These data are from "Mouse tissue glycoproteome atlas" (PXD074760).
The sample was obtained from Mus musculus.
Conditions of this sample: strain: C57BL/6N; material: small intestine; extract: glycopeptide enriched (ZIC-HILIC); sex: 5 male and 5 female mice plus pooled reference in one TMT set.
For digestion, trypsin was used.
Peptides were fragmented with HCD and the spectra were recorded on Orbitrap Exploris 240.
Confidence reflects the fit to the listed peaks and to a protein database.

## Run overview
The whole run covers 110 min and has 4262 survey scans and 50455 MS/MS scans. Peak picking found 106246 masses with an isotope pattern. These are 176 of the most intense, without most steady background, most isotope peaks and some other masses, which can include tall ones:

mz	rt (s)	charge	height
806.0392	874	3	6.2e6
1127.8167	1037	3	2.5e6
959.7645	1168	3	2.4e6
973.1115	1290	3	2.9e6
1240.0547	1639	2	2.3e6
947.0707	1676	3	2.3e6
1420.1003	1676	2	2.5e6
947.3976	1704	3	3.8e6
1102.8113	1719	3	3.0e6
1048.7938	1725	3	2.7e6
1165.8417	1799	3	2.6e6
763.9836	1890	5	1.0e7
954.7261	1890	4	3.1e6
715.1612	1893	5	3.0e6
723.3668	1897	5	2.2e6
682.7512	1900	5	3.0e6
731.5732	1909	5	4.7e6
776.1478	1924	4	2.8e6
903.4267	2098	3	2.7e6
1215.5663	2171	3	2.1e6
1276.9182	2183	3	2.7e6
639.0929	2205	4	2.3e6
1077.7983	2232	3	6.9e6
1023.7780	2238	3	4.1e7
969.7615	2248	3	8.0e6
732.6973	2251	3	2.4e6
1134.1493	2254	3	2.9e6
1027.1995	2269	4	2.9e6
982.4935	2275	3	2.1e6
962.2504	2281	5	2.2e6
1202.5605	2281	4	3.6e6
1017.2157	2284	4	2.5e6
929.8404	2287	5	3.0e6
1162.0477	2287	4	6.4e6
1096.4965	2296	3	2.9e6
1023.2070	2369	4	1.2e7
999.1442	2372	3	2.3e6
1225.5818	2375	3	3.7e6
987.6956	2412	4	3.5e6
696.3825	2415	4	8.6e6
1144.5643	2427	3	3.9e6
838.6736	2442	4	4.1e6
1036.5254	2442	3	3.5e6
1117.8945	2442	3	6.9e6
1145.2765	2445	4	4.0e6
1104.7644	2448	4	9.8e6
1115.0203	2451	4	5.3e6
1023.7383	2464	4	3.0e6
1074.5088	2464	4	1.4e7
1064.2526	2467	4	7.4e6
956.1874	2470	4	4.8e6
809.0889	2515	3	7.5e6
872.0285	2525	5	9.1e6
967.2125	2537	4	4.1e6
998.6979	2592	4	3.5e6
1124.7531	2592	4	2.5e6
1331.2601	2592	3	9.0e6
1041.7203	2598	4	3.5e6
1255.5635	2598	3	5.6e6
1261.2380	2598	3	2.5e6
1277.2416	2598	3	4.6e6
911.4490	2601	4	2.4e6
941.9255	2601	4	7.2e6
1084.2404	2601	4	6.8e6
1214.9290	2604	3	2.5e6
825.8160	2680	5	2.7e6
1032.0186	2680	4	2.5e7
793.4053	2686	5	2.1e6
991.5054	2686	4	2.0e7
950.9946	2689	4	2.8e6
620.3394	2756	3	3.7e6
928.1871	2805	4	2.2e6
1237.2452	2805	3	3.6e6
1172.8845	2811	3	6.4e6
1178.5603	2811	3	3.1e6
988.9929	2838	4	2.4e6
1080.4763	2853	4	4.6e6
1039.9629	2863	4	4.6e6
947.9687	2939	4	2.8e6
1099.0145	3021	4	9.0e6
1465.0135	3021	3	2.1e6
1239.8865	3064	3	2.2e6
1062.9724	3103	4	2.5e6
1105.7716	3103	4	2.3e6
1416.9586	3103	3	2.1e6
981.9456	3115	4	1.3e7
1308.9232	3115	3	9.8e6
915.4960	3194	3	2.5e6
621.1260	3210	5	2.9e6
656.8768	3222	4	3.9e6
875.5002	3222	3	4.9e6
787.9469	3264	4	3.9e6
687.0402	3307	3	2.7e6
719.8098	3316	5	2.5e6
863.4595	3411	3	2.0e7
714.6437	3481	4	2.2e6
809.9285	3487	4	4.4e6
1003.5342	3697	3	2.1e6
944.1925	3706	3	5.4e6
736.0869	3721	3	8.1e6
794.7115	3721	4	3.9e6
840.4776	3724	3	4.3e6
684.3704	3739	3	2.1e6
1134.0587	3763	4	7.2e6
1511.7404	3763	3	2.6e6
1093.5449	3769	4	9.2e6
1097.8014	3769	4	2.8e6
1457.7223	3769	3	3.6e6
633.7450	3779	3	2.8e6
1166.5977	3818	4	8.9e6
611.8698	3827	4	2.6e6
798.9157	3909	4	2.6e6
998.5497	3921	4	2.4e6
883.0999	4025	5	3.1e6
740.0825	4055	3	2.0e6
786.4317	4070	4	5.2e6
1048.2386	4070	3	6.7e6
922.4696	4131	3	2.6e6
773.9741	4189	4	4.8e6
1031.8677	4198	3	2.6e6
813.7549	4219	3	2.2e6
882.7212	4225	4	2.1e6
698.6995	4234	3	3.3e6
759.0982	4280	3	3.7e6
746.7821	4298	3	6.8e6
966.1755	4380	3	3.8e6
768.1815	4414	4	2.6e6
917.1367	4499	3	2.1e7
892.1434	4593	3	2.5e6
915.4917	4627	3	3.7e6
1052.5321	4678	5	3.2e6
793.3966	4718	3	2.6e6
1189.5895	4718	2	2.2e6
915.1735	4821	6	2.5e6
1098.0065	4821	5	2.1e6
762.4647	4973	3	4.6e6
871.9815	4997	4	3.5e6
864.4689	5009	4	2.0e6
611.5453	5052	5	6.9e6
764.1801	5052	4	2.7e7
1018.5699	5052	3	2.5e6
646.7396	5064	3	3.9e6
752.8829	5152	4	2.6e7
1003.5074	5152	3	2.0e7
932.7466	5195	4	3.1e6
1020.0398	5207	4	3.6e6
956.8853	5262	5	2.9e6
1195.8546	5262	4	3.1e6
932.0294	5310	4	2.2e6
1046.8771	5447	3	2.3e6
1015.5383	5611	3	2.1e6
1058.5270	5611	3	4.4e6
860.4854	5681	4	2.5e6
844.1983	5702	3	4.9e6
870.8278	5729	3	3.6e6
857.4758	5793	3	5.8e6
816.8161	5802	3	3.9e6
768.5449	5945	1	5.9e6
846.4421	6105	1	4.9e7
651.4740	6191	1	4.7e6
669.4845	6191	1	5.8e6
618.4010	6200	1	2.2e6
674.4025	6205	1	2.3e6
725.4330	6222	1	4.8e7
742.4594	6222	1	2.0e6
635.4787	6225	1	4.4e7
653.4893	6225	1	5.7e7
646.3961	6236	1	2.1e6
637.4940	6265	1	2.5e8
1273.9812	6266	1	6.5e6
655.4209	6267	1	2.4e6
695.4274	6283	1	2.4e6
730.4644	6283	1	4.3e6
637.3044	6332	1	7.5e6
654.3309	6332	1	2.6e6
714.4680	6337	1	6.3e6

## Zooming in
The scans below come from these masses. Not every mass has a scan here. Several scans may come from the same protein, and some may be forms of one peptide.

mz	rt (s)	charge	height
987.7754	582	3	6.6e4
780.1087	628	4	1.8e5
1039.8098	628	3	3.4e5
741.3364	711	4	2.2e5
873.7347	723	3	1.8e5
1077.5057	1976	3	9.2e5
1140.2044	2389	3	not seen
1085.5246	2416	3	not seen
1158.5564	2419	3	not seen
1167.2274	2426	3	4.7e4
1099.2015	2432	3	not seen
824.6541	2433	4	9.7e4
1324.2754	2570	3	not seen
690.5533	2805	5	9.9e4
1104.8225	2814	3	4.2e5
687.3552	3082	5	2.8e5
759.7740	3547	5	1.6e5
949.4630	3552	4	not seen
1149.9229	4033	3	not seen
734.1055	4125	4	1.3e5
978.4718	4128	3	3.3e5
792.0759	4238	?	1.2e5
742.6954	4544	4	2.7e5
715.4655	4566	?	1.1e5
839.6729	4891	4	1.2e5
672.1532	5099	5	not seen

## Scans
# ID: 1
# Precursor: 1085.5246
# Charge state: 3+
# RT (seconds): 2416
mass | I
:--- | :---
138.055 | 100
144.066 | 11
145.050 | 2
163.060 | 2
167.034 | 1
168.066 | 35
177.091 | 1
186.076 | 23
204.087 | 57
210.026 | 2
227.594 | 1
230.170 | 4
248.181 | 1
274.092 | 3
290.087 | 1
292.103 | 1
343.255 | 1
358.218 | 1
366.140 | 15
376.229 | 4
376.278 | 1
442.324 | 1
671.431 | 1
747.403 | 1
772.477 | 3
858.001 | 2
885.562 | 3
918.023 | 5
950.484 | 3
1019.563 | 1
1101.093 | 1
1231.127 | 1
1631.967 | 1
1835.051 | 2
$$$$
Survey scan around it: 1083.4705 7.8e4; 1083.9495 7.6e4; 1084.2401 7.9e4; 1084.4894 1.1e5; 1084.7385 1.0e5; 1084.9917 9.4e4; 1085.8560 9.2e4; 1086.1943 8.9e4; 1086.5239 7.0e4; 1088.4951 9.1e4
Labelled peaks: 376.278 [y1], 747.403 [y4], 343.255 [b1], 442.324 [b2], 671.431 [b4], 772.477 [b5], 885.562 [b6], 138.055 [oxonium HexNAc fragment], 144.066 [oxonium HexNAc fragment], 168.066 [oxonium HexNAc-2H2O], 186.076 [oxonium HexNAc-H2O], 204.087 [oxonium HexNAc], 366.140 [oxonium HexHexNAc], 918.023 [Y1 2+], 1019.563 [Y2 2+], 1631.967 [Y0], 1835.051 [Y1], 230.170 [cleaved tag]
Candidates:
1) (+229.16)-LVTQTIPC(+57.02)NK(+229.16) carrying about 1623 Da of N-glycan of unsettled composition (fairly confident)
From: ADP-ribosyl cyclase/cyclic ADP-ribose hydrolase 1 (Cd38, P56528)

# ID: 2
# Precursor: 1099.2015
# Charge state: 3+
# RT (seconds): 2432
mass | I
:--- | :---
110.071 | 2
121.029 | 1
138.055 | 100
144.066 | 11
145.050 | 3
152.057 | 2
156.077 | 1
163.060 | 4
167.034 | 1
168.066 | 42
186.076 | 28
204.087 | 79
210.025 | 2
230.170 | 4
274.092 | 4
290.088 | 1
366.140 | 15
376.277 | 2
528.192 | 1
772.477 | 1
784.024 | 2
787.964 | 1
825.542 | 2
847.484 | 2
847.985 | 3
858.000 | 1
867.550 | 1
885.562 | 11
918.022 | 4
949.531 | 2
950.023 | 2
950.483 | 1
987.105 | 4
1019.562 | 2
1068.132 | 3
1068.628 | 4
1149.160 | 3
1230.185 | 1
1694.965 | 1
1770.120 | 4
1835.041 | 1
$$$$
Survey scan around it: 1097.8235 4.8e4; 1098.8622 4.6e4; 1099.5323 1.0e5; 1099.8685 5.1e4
Labelled peaks: 376.277 [y1], 772.477 [b5], 885.562 [b6], 867.550 [b6-H2O], 138.055 [oxonium HexNAc fragment], 144.066 [oxonium HexNAc fragment], 168.066 [oxonium HexNAc-2H2O], 186.076 [oxonium HexNAc-H2O], 204.087 [oxonium HexNAc], 366.140 [oxonium HexHexNAc], 528.192 [oxonium Hex2HexNAc], 918.022 [Y1 2+], 1019.562 [Y2 2+], 1835.041 [Y1], 230.170 [cleaved tag]
Candidates:
1) (+229.16)-LVTQTIPC(+57.02)NK(+229.16) carrying about 1664 Da of N-glycan of unsettled composition (fairly confident)
From: ADP-ribosyl cyclase/cyclic ADP-ribose hydrolase 1 (Cd38, P56528)

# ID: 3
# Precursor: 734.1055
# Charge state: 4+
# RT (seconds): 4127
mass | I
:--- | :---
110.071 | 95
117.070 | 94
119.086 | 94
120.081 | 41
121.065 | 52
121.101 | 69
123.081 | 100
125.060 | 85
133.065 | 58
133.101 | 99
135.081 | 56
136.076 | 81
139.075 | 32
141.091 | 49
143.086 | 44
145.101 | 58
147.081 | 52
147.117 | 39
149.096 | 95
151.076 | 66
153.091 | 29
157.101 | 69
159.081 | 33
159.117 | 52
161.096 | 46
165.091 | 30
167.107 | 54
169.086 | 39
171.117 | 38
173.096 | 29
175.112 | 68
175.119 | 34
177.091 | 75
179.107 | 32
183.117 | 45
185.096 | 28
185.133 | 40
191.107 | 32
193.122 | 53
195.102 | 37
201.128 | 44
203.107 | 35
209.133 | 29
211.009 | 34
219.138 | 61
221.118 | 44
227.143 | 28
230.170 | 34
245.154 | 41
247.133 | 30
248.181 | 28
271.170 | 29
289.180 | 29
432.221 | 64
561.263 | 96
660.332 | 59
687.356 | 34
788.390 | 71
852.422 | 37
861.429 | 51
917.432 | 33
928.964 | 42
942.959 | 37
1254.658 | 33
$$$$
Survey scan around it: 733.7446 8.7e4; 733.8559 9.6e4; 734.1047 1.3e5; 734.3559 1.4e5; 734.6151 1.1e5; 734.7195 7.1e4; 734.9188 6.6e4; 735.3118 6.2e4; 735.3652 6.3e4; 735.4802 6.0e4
Labelled peaks: 175.119 [y1], 432.221 [y4], 561.263 [y5], 660.332 [y6], 788.390 [y8], 917.432 [y9], 1254.658 [b10], 861.429 [b14 2+], 942.959 [b15 2+], 687.356 [b11-H2O 2+], 852.422 [b14-H2O 2+], 110.071 [immonium H], 120.081 [immonium F], 136.076 [immonium Y], 230.170 [cleaved tag]
Candidates:
1) (+229.16)-IFFAGTETASHWSGYMEGAVEAGER at M+1 (fairly confident)
From: Amine oxidase [flavin-containing] B (Maob, Q8BW75)

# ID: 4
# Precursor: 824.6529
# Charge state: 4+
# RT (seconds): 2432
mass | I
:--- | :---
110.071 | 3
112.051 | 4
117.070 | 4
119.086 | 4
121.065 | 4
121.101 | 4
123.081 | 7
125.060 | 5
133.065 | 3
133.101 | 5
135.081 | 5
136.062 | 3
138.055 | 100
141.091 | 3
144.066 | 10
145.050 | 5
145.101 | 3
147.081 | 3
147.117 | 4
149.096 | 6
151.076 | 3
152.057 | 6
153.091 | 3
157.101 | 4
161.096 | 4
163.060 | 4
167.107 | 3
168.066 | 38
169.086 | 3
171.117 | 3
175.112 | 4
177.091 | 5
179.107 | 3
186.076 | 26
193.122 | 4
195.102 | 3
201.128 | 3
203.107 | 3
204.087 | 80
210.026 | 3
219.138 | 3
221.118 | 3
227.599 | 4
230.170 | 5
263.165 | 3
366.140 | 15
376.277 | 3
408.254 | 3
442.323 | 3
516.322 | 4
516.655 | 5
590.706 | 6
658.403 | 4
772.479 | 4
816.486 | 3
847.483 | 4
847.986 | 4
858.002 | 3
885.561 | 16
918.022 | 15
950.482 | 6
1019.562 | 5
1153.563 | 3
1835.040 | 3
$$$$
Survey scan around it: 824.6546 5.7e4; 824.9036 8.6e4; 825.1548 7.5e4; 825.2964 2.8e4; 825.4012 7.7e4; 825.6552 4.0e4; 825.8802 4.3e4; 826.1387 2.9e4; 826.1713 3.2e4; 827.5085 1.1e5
Labelled peaks: 376.277 [y1], 442.323 [b2], 772.479 [b5], 885.561 [b6], 138.055 [oxonium HexNAc fragment], 144.066 [oxonium HexNAc fragment], 168.066 [oxonium HexNAc-2H2O], 186.076 [oxonium HexNAc-H2O], 204.087 [oxonium HexNAc], 366.140 [oxonium HexHexNAc], 816.486 [Y0 2+], 918.022 [Y1 2+], 1019.562 [Y2 2+], 1835.040 [Y1], 230.170 [cleaved tag]
Candidates:
1) (+229.16)-LVTQTIPC(+57.02)NK(+229.16) carrying about 1664 Da of N-glycan of unsettled composition (fairly confident)
From: ADP-ribosyl cyclase/cyclic ADP-ribose hydrolase 1 (Cd38, P56528)

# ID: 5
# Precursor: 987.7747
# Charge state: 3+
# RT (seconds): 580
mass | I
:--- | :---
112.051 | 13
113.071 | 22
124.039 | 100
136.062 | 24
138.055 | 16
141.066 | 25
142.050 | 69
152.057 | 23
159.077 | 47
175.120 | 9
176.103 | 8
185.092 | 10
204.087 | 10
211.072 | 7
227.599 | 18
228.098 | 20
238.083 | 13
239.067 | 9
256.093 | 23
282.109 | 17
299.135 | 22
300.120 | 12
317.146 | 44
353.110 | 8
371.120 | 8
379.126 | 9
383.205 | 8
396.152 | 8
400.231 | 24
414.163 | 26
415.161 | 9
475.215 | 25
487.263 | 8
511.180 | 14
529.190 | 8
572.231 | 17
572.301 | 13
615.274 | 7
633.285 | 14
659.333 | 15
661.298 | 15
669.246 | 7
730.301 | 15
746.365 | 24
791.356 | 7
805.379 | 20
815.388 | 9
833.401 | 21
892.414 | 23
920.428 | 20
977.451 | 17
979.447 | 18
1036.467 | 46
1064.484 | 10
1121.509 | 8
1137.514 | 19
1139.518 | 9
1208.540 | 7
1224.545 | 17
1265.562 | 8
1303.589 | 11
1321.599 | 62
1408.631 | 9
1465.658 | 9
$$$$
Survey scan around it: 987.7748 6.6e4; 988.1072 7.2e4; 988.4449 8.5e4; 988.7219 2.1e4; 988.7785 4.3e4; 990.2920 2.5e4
Labelled peaks: 175.120 [y1], 400.231 [y4], 487.263 [y5], 805.379 [y9], 892.414 [y10], 979.447 [y11], 1036.467 [y12], 1137.514 [y13], 1224.545 [y14], 1321.599 [y15], 661.298 [y15 2+], 1408.631 [y16], 1465.658 [y17], 572.301 [b5], 659.333 [b6], 746.365 [b7], 833.401 [b8], 920.428 [b9], 977.451 [b10], 1064.484 [b11], 1121.509 [b12], 1208.540 [b13], 1265.562 [b14], 383.205 [y4-NH3], 1303.589 [y15-H2O], 815.388 [b8-H2O]
Candidates:
1) (+229.16)-GGGGNSSSSGSGSGSGSGSPSTGSSGSSSSPGAR (confident)
From: Aspartyl/asparaginyl beta-hydroxylase (Asph, Q8BSY0)

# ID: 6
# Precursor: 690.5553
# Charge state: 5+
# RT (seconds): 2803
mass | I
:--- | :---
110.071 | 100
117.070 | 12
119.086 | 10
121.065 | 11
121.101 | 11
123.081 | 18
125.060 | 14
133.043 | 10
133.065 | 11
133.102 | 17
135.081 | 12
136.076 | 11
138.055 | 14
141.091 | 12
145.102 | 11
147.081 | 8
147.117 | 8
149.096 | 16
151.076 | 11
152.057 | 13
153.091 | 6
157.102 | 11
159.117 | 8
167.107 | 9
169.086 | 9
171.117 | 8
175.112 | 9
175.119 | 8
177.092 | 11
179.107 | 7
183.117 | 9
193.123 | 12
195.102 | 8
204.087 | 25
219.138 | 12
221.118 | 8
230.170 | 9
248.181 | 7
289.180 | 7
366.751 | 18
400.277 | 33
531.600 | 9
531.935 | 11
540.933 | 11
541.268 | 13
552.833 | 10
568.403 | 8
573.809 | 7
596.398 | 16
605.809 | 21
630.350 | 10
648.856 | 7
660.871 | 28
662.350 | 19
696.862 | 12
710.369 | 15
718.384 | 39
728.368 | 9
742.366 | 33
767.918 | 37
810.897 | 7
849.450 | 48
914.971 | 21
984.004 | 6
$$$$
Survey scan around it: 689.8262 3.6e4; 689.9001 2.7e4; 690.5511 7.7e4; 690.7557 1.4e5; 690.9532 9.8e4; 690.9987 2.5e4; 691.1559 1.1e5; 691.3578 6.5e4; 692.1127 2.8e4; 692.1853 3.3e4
Labelled peaks: 175.119 [y1], 366.751 [y4 2+], 552.833 [y8 2+], 660.871 [y10 2+], 718.384 [y11 2+], 767.918 [y12 2+], 849.450 [y13 2+], 914.971 [y14 2+], 400.277 [b2], 596.398 [b4], 605.809 [b10 2+], 662.350 [b11 2+], 742.366 [b12 2+], 810.897 [b13 2+], 540.933 [b13 3+], 568.403 [a4], 110.071 [immonium H], 133.043 [immonium C(cam)], 136.076 [immonium Y], 230.170 [cleaved tag], 541.268 [b13 3+ 13C]
Candidates:
1) (+229.16)-GIPVM(+15.99)GHSEGIC(+57.02)HMYVDSEASVDK(+229.16)VTR (confident)
From: Delta-1-pyrroline-5-carboxylate synthase (Aldh18a1, Q9Z110)

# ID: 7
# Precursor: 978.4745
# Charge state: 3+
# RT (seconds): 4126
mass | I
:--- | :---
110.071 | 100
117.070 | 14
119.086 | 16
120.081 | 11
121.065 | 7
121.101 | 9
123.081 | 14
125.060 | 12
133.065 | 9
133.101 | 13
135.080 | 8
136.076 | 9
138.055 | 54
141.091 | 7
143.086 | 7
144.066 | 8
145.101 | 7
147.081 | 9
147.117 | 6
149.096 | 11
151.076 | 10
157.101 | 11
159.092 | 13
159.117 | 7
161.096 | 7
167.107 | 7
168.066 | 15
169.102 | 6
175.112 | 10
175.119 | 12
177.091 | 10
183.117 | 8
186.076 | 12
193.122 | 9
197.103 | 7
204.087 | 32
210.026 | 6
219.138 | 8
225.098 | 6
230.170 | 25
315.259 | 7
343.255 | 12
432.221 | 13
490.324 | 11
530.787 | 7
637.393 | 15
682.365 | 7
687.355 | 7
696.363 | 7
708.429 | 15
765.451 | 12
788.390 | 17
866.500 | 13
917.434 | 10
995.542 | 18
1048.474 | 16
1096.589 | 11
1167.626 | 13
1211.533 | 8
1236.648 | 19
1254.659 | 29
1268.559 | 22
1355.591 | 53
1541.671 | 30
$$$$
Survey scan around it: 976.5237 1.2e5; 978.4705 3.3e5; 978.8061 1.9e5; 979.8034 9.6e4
Labelled peaks: 175.119 [y1], 432.221 [y4], 788.390 [y8], 917.434 [y9], 1048.474 [y10], 1211.533 [y11], 1268.559 [y12], 1355.591 [y13], 1541.671 [y14], 343.255 [b1], 490.324 [b2], 637.393 [b3], 708.429 [b4], 765.451 [b5], 866.500 [b6], 995.542 [b7], 1096.589 [b8], 1167.626 [b9], 1254.659 [b10], 696.363 [b11 2+], 1236.648 [b10-H2O], 687.355 [b11-H2O 2+], 315.259 [a1], 197.103 [int. SH-CO], 225.098 [int. SH], 110.071 [immonium H], 120.081 [immonium F], 136.076 [immonium Y], 159.092 [immonium W], 230.170 [cleaved tag]
Candidates:
1) (+229.16)-IFFAGTETASHWSGYMEGAVEAGER at M+1 (confident)
From: Amine oxidase [flavin-containing] B (Maob, Q8BW75)

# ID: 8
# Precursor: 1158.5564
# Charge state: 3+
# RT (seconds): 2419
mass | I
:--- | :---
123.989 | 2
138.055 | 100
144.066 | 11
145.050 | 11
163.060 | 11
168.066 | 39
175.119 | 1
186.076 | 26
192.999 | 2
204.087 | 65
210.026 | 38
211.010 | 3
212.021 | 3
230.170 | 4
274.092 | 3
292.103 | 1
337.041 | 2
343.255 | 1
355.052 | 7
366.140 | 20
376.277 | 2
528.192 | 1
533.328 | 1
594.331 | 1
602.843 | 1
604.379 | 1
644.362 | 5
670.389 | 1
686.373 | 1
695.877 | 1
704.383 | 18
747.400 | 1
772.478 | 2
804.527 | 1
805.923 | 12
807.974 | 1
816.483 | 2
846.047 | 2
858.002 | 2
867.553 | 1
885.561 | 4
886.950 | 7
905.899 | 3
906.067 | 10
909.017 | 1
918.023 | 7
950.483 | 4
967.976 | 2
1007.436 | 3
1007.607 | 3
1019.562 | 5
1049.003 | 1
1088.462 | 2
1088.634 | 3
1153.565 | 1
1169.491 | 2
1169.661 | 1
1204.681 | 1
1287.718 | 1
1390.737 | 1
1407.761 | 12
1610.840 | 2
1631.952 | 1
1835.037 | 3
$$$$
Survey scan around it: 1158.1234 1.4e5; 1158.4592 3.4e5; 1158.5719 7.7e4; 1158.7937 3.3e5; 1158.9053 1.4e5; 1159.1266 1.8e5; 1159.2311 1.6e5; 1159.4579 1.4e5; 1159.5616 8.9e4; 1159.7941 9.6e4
Labelled peaks: 376.277 [y1], 747.400 [y4], 343.255 [b1], 772.478 [b5], 885.561 [b6], 867.553 [b6-H2O], 138.055 [oxonium HexNAc fragment], 144.066 [oxonium HexNAc fragment], 168.066 [oxonium HexNAc-2H2O], 186.076 [oxonium HexNAc-H2O], 204.087 [oxonium HexNAc], 274.092 [oxonium NeuAc-H2O], 292.103 [oxonium NeuAc], 366.140 [oxonium HexHexNAc], 528.192 [oxonium Hex2HexNAc], 816.483 [Y0 2+], 918.023 [Y1 2+], 1019.562 [Y2 2+], 1631.952 [Y0], 1835.037 [Y1], 230.170 [cleaved tag]
Candidates:
1) (+229.16)-LVTQTIPC(+57.02)NK(+229.16), glycosylated (about 1841 Da of glycan, composition uncertain), taking the precursor as the M+1 isotope peak (fairly confident)
From: ADP-ribosyl cyclase/cyclic ADP-ribose hydrolase 1 (Cd38, P56528)

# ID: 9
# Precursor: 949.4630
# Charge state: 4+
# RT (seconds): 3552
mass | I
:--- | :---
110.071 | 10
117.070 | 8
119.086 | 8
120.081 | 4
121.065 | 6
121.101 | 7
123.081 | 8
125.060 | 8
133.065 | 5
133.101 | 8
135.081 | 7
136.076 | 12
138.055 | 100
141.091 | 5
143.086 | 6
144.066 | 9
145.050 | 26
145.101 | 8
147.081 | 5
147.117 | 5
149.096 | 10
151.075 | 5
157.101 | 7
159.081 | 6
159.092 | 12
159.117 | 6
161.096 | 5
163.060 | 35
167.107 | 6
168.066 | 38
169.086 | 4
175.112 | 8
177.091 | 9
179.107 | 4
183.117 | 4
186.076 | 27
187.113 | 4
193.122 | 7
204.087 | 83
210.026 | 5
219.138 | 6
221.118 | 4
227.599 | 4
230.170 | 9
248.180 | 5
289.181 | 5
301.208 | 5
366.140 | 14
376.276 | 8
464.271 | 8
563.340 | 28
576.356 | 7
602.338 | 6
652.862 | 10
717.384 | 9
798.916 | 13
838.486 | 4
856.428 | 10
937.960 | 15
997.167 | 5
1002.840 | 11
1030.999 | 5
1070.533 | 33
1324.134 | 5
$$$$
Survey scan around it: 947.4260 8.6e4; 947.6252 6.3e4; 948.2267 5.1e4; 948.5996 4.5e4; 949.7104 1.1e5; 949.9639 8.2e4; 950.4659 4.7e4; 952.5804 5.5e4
Labelled peaks: 376.276 [y1], 576.356 [y3], 838.486 [y5], 110.071 [immonium H], 120.081 [immonium F], 136.076 [immonium Y], 159.092 [immonium W], 230.170 [cleaved tag]
Candidates:
1) (+229.16)-HGPVYEDDC(+57.02)FGC(+57.02)LSWSHSETHLLYVAEK(+229.16) (tentative)
From: Acylamino-acid-releasing enzyme (Apeh, Q8R146), if the peptide is right

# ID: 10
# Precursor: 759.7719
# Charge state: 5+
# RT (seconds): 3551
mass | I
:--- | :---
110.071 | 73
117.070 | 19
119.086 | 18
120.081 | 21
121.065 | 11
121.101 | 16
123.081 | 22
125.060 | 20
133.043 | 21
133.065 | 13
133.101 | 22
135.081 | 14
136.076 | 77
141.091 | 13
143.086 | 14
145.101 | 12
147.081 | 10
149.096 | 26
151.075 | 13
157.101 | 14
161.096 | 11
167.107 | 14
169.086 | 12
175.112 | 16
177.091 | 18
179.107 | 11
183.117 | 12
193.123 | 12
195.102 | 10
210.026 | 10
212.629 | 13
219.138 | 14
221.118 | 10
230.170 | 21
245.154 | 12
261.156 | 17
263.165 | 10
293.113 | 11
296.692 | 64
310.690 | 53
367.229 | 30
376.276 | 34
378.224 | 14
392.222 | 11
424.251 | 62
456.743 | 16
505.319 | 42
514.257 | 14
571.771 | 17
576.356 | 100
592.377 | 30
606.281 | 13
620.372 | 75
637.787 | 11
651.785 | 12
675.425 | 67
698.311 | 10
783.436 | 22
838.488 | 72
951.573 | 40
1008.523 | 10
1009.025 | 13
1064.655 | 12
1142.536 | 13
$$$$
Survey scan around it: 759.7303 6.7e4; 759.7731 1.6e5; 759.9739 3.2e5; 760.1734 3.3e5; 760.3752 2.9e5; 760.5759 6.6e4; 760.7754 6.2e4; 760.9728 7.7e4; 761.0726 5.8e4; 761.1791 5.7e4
Labelled peaks: 376.276 [y1], 505.319 [y2], 576.356 [y3], 675.425 [y4], 838.488 [y5], 951.573 [y6], 1064.655 [y7], 1008.523 [y15 2+], 367.229 [b1], 424.251 [b2], 212.629 [b2 2+], 261.156 [b3 2+], 620.372 [b4], 310.690 [b4 2+], 783.436 [b5], 392.222 [b5 2+], 456.743 [b6 2+], 514.257 [b7 2+], 1142.536 [b8], 571.771 [b8 2+], 651.785 [b9 2+], 592.377 [a4], 293.113 [int. YE], 110.071 [immonium H], 120.081 [immonium F], 133.043 [immonium C(cam)], 136.076 [immonium Y], 230.170 [cleaved tag], 1009.025 [y15 2+ 13C]
Candidates:
1) (+229.16)-HGPVYEDDC(+57.02)FGC(+57.02)LSWSHSETHLLYVAEK(+229.16) (confident)
From: Acylamino-acid-releasing enzyme (Apeh, Q8R146)

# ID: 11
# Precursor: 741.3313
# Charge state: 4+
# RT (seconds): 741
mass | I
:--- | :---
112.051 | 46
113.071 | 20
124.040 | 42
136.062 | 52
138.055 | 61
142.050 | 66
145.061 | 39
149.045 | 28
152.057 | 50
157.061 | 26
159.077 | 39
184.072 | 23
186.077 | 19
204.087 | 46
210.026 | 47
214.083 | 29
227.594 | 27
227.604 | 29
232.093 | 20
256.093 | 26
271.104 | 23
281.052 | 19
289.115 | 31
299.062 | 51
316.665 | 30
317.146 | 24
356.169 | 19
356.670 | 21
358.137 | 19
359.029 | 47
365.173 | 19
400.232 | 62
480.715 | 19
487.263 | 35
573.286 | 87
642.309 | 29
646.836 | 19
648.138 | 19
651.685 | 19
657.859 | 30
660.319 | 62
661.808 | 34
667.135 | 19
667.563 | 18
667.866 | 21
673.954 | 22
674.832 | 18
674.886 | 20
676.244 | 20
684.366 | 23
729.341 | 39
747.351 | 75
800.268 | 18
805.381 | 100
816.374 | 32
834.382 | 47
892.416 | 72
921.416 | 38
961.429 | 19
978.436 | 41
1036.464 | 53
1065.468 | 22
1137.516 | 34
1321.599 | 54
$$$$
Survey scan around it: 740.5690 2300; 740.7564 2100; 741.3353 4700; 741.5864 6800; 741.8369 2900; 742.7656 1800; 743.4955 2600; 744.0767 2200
Compared with scan 5, the neutral mass is about 0.99 Da heavier. Shared peaks include that scan's y4, y5, y9, y10, y12, y13 and y15. Shifted by that mass: that scan's b5 to 573.286, b6 to 660.319, b7 to 747.351, b8 to 834.382, b9 to 921.416.
Labelled peaks: 400.232 [y4], 487.263 [y5], 805.381 [y9], 892.416 [y10], 1036.464 [y12], 1137.516 [y13], 1321.599 [y15], 573.286 [b5], 660.319 [b6], 747.351 [b7], 834.382 [b8], 921.416 [b9], 978.436 [b10], 1065.468 [b11], 961.429 [y11-H2O], 642.309 [b6-H2O], 729.341 [b7-H2O], 816.374 [b8-H2O], 214.083 [int. SSG-H2O], 232.093 [int. SSG], 289.115 [int. SGSG]
Candidates:
1) (+229.16)-GGGGN(+0.98)SSSSGSGSGSGSGSPSTGSSGSSSSPGAR (fairly confident)
From: Aspartyl/asparaginyl beta-hydroxylase (Asph, Q8BSY0)

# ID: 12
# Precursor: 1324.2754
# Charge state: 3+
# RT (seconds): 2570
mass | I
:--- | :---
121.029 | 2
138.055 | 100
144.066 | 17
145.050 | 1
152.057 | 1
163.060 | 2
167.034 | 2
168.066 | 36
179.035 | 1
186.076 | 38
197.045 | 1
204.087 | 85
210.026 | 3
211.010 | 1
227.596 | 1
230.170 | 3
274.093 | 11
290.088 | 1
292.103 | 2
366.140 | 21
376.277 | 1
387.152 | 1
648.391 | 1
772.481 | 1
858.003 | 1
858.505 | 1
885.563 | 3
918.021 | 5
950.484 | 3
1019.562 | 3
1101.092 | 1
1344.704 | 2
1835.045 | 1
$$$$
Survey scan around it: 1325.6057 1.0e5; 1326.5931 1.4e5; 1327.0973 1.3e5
Labelled peaks: 376.277 [y1], 772.481 [b5], 885.563 [b6], 138.055 [oxonium HexNAc fragment], 144.066 [oxonium HexNAc fragment], 168.066 [oxonium HexNAc-2H2O], 186.076 [oxonium HexNAc-H2O], 204.087 [oxonium HexNAc], 366.140 [oxonium HexHexNAc], 918.021 [Y1 2+], 1019.562 [Y2 2+], 1835.045 [Y1], 230.170 [cleaved tag]
Candidates:
1) (+229.16)-LVTQTIPC(+57.02)NK(+229.16) with an N-glycan of about 2337 Da, composition not settled, taking the precursor as the M+2 isotope peak (fairly confident)
From: ADP-ribosyl cyclase/cyclic ADP-ribose hydrolase 1 (Cd38, P56528)

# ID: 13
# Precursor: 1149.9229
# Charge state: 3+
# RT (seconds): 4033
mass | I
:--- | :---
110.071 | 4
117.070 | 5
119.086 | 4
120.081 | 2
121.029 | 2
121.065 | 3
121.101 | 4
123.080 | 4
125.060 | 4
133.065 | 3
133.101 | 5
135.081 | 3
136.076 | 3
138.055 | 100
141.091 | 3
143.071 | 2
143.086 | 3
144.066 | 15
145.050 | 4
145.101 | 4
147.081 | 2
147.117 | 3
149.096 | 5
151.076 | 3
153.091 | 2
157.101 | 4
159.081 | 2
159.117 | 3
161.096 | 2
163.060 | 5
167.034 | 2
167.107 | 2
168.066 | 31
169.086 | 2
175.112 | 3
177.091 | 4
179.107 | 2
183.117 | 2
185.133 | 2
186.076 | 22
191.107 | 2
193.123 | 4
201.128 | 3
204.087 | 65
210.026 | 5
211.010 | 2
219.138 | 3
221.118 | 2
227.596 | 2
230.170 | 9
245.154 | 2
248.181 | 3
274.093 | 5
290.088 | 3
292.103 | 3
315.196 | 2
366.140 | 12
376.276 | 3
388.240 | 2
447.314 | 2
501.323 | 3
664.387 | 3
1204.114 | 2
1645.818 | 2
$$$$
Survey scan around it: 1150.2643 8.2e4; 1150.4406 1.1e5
Labelled peaks: 1204.114 [y20 2+], 388.240 [b2], 501.323 [b3], 664.387 [b4], 136.076 [immonium Y], 230.170 [cleaved tag]
Candidates:
1) (+229.16)-SALYYVDLSGGK(+229.16)C(+57.02)ELLSDESLAVC(+57.02)SPR (tentative)
From: Acylamino-acid-releasing enzyme (Apeh, Q8R146), if the peptide is right

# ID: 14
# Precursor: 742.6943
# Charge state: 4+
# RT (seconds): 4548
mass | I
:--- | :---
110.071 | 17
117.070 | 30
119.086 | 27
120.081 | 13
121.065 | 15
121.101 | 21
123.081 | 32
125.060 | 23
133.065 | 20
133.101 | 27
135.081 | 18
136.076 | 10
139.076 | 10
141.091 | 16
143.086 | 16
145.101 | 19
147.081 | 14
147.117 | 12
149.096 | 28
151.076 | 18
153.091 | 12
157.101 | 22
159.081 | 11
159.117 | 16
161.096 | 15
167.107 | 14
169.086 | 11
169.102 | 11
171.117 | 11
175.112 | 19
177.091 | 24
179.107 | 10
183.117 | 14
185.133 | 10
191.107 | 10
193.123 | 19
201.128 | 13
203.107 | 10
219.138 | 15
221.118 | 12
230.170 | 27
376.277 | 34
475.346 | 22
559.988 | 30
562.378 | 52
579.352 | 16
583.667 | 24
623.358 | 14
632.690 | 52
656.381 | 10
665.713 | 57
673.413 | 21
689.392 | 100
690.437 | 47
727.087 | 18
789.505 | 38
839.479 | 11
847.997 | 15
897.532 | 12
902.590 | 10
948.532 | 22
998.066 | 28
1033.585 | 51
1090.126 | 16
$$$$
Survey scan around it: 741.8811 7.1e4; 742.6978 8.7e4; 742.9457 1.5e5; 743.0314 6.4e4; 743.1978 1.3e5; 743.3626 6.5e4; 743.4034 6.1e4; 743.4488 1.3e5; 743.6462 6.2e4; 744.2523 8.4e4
Labelled peaks: 376.277 [y1], 475.346 [y2], 562.378 [y3], 690.437 [y4], 789.505 [y5], 902.590 [y6], 839.479 [b9 2+], 559.988 [b9 3+], 583.667 [b10 3+], 948.532 [b11 2+], 632.690 [b11 3+], 998.066 [b12 2+], 665.713 [b12 3+], 1033.585 [b13 2+], 689.392 [b13 3+], 1090.126 [b14 2+], 727.087 [b14 3+], 673.413 [y4-NH3], 120.081 [immonium F], 230.170 [cleaved tag]
Candidates:
1) (+229.16)-K(+229.16)EMSGDVK(+229.16)DAFVAIVQSVK(+229.16) (confident)
From: Annexin A6 (Anxa6, P14824)

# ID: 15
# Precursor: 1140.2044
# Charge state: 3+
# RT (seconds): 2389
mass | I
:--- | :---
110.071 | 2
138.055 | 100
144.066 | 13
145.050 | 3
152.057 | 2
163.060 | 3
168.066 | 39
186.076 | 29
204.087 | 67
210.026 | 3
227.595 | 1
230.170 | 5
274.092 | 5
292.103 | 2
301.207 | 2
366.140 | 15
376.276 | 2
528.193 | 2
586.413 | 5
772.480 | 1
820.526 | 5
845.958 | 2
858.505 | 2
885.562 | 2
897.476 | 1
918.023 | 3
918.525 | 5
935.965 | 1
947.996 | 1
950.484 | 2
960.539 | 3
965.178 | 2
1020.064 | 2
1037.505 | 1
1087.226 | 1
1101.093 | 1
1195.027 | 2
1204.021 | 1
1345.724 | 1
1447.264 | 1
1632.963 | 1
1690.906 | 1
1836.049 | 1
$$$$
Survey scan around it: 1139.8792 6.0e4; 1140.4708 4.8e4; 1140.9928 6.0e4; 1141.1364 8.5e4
Labelled peaks: -
Candidates: no confident match

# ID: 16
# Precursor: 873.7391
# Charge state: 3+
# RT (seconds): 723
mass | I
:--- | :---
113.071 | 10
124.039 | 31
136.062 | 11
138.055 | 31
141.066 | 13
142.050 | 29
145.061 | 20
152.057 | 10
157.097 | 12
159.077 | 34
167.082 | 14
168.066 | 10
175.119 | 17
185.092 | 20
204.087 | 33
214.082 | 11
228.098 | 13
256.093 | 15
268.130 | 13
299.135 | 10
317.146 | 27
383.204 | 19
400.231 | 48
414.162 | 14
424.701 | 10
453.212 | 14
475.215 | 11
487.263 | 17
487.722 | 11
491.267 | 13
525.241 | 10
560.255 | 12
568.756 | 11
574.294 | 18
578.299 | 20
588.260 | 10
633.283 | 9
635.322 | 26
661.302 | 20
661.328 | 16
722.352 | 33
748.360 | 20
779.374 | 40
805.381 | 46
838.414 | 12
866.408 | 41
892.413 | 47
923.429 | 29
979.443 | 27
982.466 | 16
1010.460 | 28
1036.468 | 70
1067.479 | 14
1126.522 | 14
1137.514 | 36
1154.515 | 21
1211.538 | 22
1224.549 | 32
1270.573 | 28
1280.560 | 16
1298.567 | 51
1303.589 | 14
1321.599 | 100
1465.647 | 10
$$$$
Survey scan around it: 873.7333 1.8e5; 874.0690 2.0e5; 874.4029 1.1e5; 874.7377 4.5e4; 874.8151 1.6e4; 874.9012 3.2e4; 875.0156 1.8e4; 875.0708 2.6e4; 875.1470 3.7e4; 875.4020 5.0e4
Against scan 5, the neutral mass is about 342.11 Da lighter. The peaks in common include that scan's y10, y11, y12, y13, y14, y15, y15 2+ and y17.
Labelled peaks: 175.119 [y1], 400.231 [y4], 487.263 [y5], 574.294 [y6], 661.328 [y7], 748.360 [y8], 805.381 [y9], 892.413 [y10], 979.443 [y11], 1036.468 [y12], 1137.514 [y13], 1224.549 [y14], 1321.599 [y15], 661.302 [y15 2+], 1465.647 [y17], 491.267 [b3], 578.299 [b4], 635.322 [b5], 722.352 [b6], 779.374 [b7], 866.408 [b8], 923.429 [b9], 1010.460 [b10], 1067.479 [b11], 1154.515 [b12], 1211.538 [b13], 1298.567 [b14], 383.204 [y4-NH3], 560.255 [y13-H2O 2+], 1303.589 [y15-H2O], 1280.560 [b14-H2O], 838.414 [a8], 982.466 [a10], 1126.522 [a12], 1270.573 [a14], 141.066 [int. TG-H2O], 145.061 [int. SG], 157.097 [int. SP-CO], 159.077 [int. TG], 167.082 [int. SP-H2O], 185.092 [int. SP]
Candidates:
1) (+229.16)-SSSSGSGSGSGSGSPSTGSSGSSSSPGAR (fairly confident)
From: Aspartyl/asparaginyl beta-hydroxylase (Asph, Q8BSY0)

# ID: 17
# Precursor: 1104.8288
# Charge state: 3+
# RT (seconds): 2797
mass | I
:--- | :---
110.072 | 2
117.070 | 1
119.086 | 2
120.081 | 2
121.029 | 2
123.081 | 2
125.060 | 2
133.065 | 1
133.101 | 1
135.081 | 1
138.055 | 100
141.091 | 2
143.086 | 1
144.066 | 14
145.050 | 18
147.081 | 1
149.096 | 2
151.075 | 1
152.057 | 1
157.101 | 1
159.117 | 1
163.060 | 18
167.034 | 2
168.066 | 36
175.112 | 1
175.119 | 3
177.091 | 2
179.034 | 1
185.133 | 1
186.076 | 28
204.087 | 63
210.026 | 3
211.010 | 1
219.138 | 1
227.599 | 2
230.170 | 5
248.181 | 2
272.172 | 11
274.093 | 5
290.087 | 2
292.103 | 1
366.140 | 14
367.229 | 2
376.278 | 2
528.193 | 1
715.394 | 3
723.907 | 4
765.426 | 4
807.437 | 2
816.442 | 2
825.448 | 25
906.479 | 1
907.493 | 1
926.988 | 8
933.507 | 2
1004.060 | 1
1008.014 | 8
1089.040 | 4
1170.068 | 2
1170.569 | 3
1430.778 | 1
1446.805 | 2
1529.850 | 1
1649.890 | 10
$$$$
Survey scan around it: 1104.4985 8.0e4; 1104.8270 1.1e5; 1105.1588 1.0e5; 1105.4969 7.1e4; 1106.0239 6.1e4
Labelled peaks: 175.119 [y1], 272.172 [y2], 933.507 [y8], 367.229 [b1], 138.055 [oxonium HexNAc fragment], 144.066 [oxonium HexNAc fragment], 168.066 [oxonium HexNAc-2H2O], 186.076 [oxonium HexNAc-H2O], 204.087 [oxonium HexNAc], 366.140 [oxonium HexHexNAc], 528.193 [oxonium Hex2HexNAc], 723.907 [Y0 2+], 825.448 [Y1 2+], 926.988 [Y2 2+], 1008.014 [Y3 2+], 1089.040 [Y4 2+], 1170.068 [Y5 2+], 1446.805 [Y0], 1649.890 [Y1], 110.072 [immonium H], 120.081 [immonium F], 230.170 [cleaved tag], 1170.569 [Y5 2+ 13C]
Candidates:
1) (+229.16)-HFNTSLVFPR carrying about 1865 Da of N-glycan of unsettled composition, taking the precursor as the M+1 isotope peak (fairly confident)
From: Thioredoxin domain-containing protein 11 (Txndc11, Q8K2W3)

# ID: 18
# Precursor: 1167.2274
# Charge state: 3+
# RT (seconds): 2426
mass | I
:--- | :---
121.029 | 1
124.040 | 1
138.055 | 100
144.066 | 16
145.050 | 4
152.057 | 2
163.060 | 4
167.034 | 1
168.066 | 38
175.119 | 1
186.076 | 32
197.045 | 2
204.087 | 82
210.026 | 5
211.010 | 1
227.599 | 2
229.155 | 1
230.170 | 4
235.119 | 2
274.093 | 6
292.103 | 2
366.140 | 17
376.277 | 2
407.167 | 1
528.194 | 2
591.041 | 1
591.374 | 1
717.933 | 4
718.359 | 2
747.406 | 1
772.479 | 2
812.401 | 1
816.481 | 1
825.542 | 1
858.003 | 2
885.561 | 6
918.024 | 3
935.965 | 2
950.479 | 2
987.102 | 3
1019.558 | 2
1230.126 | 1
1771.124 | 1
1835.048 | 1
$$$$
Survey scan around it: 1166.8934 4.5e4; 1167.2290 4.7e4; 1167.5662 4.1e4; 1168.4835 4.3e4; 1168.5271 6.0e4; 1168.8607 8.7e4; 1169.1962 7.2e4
Labelled peaks: 376.277 [y1], 747.406 [y4], 772.479 [b5], 885.561 [b6], 138.055 [oxonium HexNAc fragment], 144.066 [oxonium HexNAc fragment], 168.066 [oxonium HexNAc-2H2O], 186.076 [oxonium HexNAc-H2O], 204.087 [oxonium HexNAc], 366.140 [oxonium HexHexNAc], 528.194 [oxonium Hex2HexNAc], 816.481 [Y0 2+], 918.024 [Y1 2+], 1019.558 [Y2 2+], 1835.048 [Y1], 230.170 [cleaved tag]
Candidates:
1) (+229.16)-LVTQTIPC(+57.02)NK(+229.16) with an N-glycan of about 1867 Da, composition not settled, taking the precursor as the M+1 isotope peak (fairly confident)
From: ADP-ribosyl cyclase/cyclic ADP-ribose hydrolase 1 (Cd38, P56528)

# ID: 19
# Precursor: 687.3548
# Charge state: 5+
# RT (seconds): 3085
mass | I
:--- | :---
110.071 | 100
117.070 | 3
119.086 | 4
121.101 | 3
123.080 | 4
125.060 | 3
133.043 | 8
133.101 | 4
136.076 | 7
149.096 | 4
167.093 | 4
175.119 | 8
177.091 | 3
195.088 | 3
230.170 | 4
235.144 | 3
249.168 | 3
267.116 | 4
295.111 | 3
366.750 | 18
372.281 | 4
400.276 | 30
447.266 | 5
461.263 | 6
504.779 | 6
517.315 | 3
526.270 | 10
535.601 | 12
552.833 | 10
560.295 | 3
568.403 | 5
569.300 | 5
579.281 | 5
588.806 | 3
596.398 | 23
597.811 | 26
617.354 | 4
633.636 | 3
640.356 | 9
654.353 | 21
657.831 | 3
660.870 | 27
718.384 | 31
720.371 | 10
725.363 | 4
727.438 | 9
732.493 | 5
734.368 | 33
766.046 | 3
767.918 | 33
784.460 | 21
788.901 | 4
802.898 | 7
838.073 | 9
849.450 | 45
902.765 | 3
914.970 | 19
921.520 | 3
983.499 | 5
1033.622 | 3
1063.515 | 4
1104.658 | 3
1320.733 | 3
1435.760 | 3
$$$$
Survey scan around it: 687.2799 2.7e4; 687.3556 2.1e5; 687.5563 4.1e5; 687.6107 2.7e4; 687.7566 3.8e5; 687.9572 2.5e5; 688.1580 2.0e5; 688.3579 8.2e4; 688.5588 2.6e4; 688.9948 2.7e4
Compared with scan 6, this peptide measures about 16.00 Da lighter. Shared peaks include scan 6's y1, y4 2+, y8 2+, y10 2+, y11 2+, y12 2+, y13 2+ and y14 2+. Moved by the same mass, divided by the ion's charge: scan 6's b10 2+ to 597.811, b11 2+ to 654.353, b12 2+ to 734.368, b13 2+ to 802.898, b13 3+ to 535.601.
Labelled peaks: 175.119 [y1], 732.493 [y4], 366.750 [y4 2+], 1033.622 [y7], 517.315 [y7 2+], 1104.658 [y8], 552.833 [y8 2+], 617.354 [y9 2+], 1320.733 [y10], 660.870 [y10 2+], 1435.760 [y11], 718.384 [y11 2+], 767.918 [y12 2+], 849.450 [y13 2+], 914.970 [y14 2+], 983.499 [y15 2+], 1063.515 [y16 2+], 766.046 [y18 3+], 838.073 [y20 3+], 902.765 [y22 3+], 400.276 [b2], 596.398 [b4], 727.438 [b5], 784.460 [b6], 921.520 [b7], 461.263 [b7 2+], 504.779 [b8 2+], 569.300 [b9 2+], 597.811 [b10 2+], 654.353 [b11 2+], 734.368 [b12 2+], 802.898 [b13 2+], 535.601 [b13 3+], 579.281 [b14 3+], 633.636 [b15 3+], 560.295 [b9-H2O 2+], 588.806 [b10-H2O 2+], 725.363 [b12-H2O 2+], 372.281 [a2], 568.403 [a4], 167.093 [int. GH-CO], 195.088 [int. GH], 267.116 [int. MY-CO], 295.111 [int. MY], 110.071 [immonium H], 133.043 [immonium C(cam)], 136.076 [immonium Y], 230.170 [cleaved tag]
Candidates:
1) (+229.16)-GIPVMGHSEGIC(+57.02)HMYVDSEASVDK(+229.16)VTR (confident)
From: Delta-1-pyrroline-5-carboxylate synthase (Aldh18a1, Q9Z110)

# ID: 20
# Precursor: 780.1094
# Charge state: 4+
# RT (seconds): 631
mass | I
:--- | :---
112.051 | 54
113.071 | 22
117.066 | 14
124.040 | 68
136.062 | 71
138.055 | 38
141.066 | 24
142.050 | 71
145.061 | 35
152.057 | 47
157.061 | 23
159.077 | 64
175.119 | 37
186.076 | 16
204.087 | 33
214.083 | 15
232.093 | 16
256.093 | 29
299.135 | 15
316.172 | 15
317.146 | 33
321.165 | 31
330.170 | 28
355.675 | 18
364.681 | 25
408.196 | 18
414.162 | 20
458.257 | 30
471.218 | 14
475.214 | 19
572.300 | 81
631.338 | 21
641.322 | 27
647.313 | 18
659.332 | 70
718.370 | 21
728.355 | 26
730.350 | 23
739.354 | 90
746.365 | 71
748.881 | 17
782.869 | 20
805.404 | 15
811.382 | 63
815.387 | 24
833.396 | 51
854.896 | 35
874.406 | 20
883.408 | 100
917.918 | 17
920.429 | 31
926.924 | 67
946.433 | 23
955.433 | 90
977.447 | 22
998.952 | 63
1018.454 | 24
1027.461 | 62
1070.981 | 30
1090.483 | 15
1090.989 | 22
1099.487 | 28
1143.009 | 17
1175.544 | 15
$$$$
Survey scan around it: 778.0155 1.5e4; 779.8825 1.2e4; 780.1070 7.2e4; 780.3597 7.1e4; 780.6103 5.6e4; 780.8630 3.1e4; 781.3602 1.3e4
Relative to scan 5, this peptide measures about 156.11 Da heavier. Shared peaks include that scan's b5, b6, b7, b8, b9, b10 and y1. Shifted by that mass, divided by the ion's charge: that scan's y15 2+ to 739.354 (y16 2+ here).
Labelled peaks: 175.119 [y1], 321.165 [y10 3+], 647.313 [y14 2+], 739.354 [y16 2+], 782.869 [y17 2+], 811.382 [y18 2+], 854.896 [y19 2+], 883.408 [y20 2+], 926.924 [y21 2+], 955.433 [y22 2+], 998.952 [y23 2+], 1027.461 [y24 2+], 1070.981 [y25 2+], 1099.487 [y26 2+], 1143.009 [y27 2+], 458.257 [b4], 572.300 [b5], 659.332 [b6], 746.365 [b7], 833.396 [b8], 920.429 [b9], 977.447 [b10], 1175.544 [y13-NH3], 730.350 [y16-H2O 2+], 874.406 [y20-H2O 2+], 917.918 [y21-H2O 2+], 946.433 [y22-H2O 2+], 1018.454 [y24-H2O 2+], 1090.483 [y26-H2O 2+], 641.322 [b6-H2O], 728.355 [b7-H2O], 815.387 [b8-H2O], 631.338 [a6], 718.370 [a7], 805.404 [a8], 117.066 [int. SG-CO], 141.066 [int. TG-H2O], 145.061 [int. SG], 159.077 [int. TG], 214.083 [int. SSG-H2O], 232.093 [int. SSG], 1090.989 [y26-H2O 2+ 13C]
Candidates:
1) (+229.16)-GGGGNSSSSGSGSGSGSGSPSTGSSGSSSSPGARR (confident)
From: Aspartyl/asparaginyl beta-hydroxylase (Asph, Q8BSY0)

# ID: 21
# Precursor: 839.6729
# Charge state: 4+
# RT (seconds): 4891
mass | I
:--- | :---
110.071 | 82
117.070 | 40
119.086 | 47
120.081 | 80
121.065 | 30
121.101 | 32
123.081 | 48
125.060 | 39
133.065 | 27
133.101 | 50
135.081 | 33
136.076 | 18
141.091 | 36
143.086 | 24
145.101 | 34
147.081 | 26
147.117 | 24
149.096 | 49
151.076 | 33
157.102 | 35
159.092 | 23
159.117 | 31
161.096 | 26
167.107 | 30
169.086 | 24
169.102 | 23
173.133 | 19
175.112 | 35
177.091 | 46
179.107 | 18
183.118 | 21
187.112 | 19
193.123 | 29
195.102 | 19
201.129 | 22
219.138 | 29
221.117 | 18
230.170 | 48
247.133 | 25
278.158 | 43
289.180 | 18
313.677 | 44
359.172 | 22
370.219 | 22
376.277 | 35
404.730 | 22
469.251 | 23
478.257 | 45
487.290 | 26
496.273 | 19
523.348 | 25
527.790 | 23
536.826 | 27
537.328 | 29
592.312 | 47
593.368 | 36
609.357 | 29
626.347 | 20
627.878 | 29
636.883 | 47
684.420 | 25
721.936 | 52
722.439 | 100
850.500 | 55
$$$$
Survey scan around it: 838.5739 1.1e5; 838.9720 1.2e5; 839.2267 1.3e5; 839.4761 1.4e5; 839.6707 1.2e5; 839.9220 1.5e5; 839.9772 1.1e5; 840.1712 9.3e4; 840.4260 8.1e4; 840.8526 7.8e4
Labelled peaks: 278.158 [b3 2+], 626.347 [b4], 313.677 [b4 2+], 370.219 [b5 2+], 478.257 [b7 2+], 527.790 [b8 2+], 592.312 [b9 2+], 404.730 [b6-H2O 2+], 469.251 [b7-H2O 2+], 110.071 [immonium H], 120.081 [immonium F], 159.092 [immonium W], 230.170 [cleaved tag]
Candidates:
1) (+229.16)-STHALSEVEVESDSFMNTVLWLHTHLGS (tentative)
From: Acylamino-acid-releasing enzyme (Apeh, Q8R146), if the peptide is right

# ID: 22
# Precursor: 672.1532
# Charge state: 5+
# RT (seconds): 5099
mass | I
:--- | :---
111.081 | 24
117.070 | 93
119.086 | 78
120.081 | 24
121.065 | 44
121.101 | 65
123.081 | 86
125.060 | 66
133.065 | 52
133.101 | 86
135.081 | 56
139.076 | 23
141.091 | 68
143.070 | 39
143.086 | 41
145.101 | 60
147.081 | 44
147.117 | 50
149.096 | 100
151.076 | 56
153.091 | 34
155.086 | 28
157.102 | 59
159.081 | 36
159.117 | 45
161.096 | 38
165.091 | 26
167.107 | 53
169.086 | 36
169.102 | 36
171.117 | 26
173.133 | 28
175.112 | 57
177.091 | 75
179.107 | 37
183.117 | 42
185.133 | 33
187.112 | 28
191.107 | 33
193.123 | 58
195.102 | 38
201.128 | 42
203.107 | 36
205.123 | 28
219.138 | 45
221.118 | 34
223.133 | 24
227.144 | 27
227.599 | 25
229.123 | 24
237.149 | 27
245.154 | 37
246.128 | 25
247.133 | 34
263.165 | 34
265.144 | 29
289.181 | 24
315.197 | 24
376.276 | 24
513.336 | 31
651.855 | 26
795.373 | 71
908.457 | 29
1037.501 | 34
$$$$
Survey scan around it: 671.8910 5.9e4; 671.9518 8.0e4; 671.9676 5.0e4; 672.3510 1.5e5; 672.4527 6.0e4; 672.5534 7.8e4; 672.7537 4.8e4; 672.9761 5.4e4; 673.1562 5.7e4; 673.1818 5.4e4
Labelled peaks: 376.276 [y1], 513.336 [y2], 795.373 [b5], 908.457 [b6], 1037.501 [b7], 651.855 [y9-NH3 2+]
Candidates:
1) (+229.16)-TEYGDLEVC(+57.02)IEVVDSVQEAIDHIHK(+229.16) (tentative)
From: Delta-1-pyrroline-5-carboxylate synthase (Aldh18a1, Q9Z110), if the peptide is right

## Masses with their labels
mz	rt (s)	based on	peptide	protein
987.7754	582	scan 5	(+229.16)-GGGGNSSSSGSGSGSGSGSPSTGSSGSSSSPGAR	Asph
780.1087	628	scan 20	(+229.16)-GGGGNSSSSGSGSGSGSGSPSTGSSGSSSSPGARR	Asph
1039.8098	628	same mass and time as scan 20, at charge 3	(+229.16)-GGGGNSSSSGSGSGSGSGSPSTGSSGSSSSPGARR	Asph
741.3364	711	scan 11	(+229.16)-GGGGN(+0.98)SSSSGSGSGSGSGSPSTGSSGSSSSPGAR	Asph
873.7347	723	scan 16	(+229.16)-SSSSGSGSGSGSGSPSTGSSGSSSSPGAR	Asph
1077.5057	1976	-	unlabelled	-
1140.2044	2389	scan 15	unlabelled	-
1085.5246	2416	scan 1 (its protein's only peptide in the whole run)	(+229.16)-LVTQTIPC(+57.02)NK(+229.16), glycosylated (about 1623 Da of glycan, composition uncertain)	Cd38 (rests on one peptide)
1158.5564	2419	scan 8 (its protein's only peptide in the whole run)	(+229.16)-LVTQTIPC(+57.02)NK(+229.16) carrying about 1841 Da of N-glycan of unsettled composition, taking the precursor as the M+1 isotope peak	Cd38 (rests on one peptide)
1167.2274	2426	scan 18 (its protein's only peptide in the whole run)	(+229.16)-LVTQTIPC(+57.02)NK(+229.16), glycosylated (about 1867 Da of glycan, composition uncertain), taking the precursor as the M+1 isotope peak	Cd38 (rests on one peptide)
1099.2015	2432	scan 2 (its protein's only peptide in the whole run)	(+229.16)-LVTQTIPC(+57.02)NK(+229.16) plus an N-glycan near 1664 Da; its composition is open	Cd38 (rests on one peptide)
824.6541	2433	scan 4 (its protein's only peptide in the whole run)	(+229.16)-LVTQTIPC(+57.02)NK(+229.16), glycosylated (about 1664 Da of glycan, composition uncertain)	Cd38 (rests on one peptide)
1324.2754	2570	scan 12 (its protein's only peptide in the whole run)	(+229.16)-LVTQTIPC(+57.02)NK(+229.16), glycosylated (about 2337 Da of glycan, composition uncertain), taking the precursor as the M+2 isotope peak	Cd38 (rests on one peptide)
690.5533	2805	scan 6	(+229.16)-GIPVM(+15.99)GHSEGIC(+57.02)HMYVDSEASVDK(+229.16)VTR	Aldh18a1
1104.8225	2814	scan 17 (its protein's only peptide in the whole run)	(+229.16)-HFNTSLVFPR, glycosylated (about 1865 Da of glycan, composition uncertain), taking the precursor as the M+1 isotope peak	Txndc11 (rests on one peptide)
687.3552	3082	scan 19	(+229.16)-GIPVMGHSEGIC(+57.02)HMYVDSEASVDK(+229.16)VTR	Aldh18a1
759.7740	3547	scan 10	(+229.16)-HGPVYEDDC(+57.02)FGC(+57.02)LSWSHSETHLLYVAEK(+229.16)	Apeh
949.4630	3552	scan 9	(+229.16)-HGPVYEDDC(+57.02)FGC(+57.02)LSWSHSETHLLYVAEK(+229.16) (uncertain)	Apeh, if the peptide is right
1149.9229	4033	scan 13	(+229.16)-SALYYVDLSGGK(+229.16)C(+57.02)ELLSDESLAVC(+57.02)SPR (uncertain)	Apeh, if the peptide is right
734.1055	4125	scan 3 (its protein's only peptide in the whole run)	(+229.16)-IFFAGTETASHWSGYMEGAVEAGER at M+1	Maob (rests on one peptide)
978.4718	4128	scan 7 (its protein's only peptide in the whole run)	(+229.16)-IFFAGTETASHWSGYMEGAVEAGER at M+1	Maob (rests on one peptide)
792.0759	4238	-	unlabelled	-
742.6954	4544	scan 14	(+229.16)-K(+229.16)EMSGDVK(+229.16)DAFVAIVQSVK(+229.16)	Anxa6
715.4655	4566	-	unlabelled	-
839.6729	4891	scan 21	(+229.16)-STHALSEVEVESDSFMNTVLWLHTHLGS (uncertain)	Apeh, if the peptide is right
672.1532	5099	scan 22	(+229.16)-TEYGDLEVC(+57.02)IEVVDSVQEAIDHIHK(+229.16) (uncertain)	Aldh18a1, if the peptide is right

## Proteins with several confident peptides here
- Scans 5, 11, 16 and 20: 3 peptides of Aspartyl/asparaginyl beta-hydroxylase (Asph, Q8BSY0). These scans cover residues 9-43 of its 741 residues.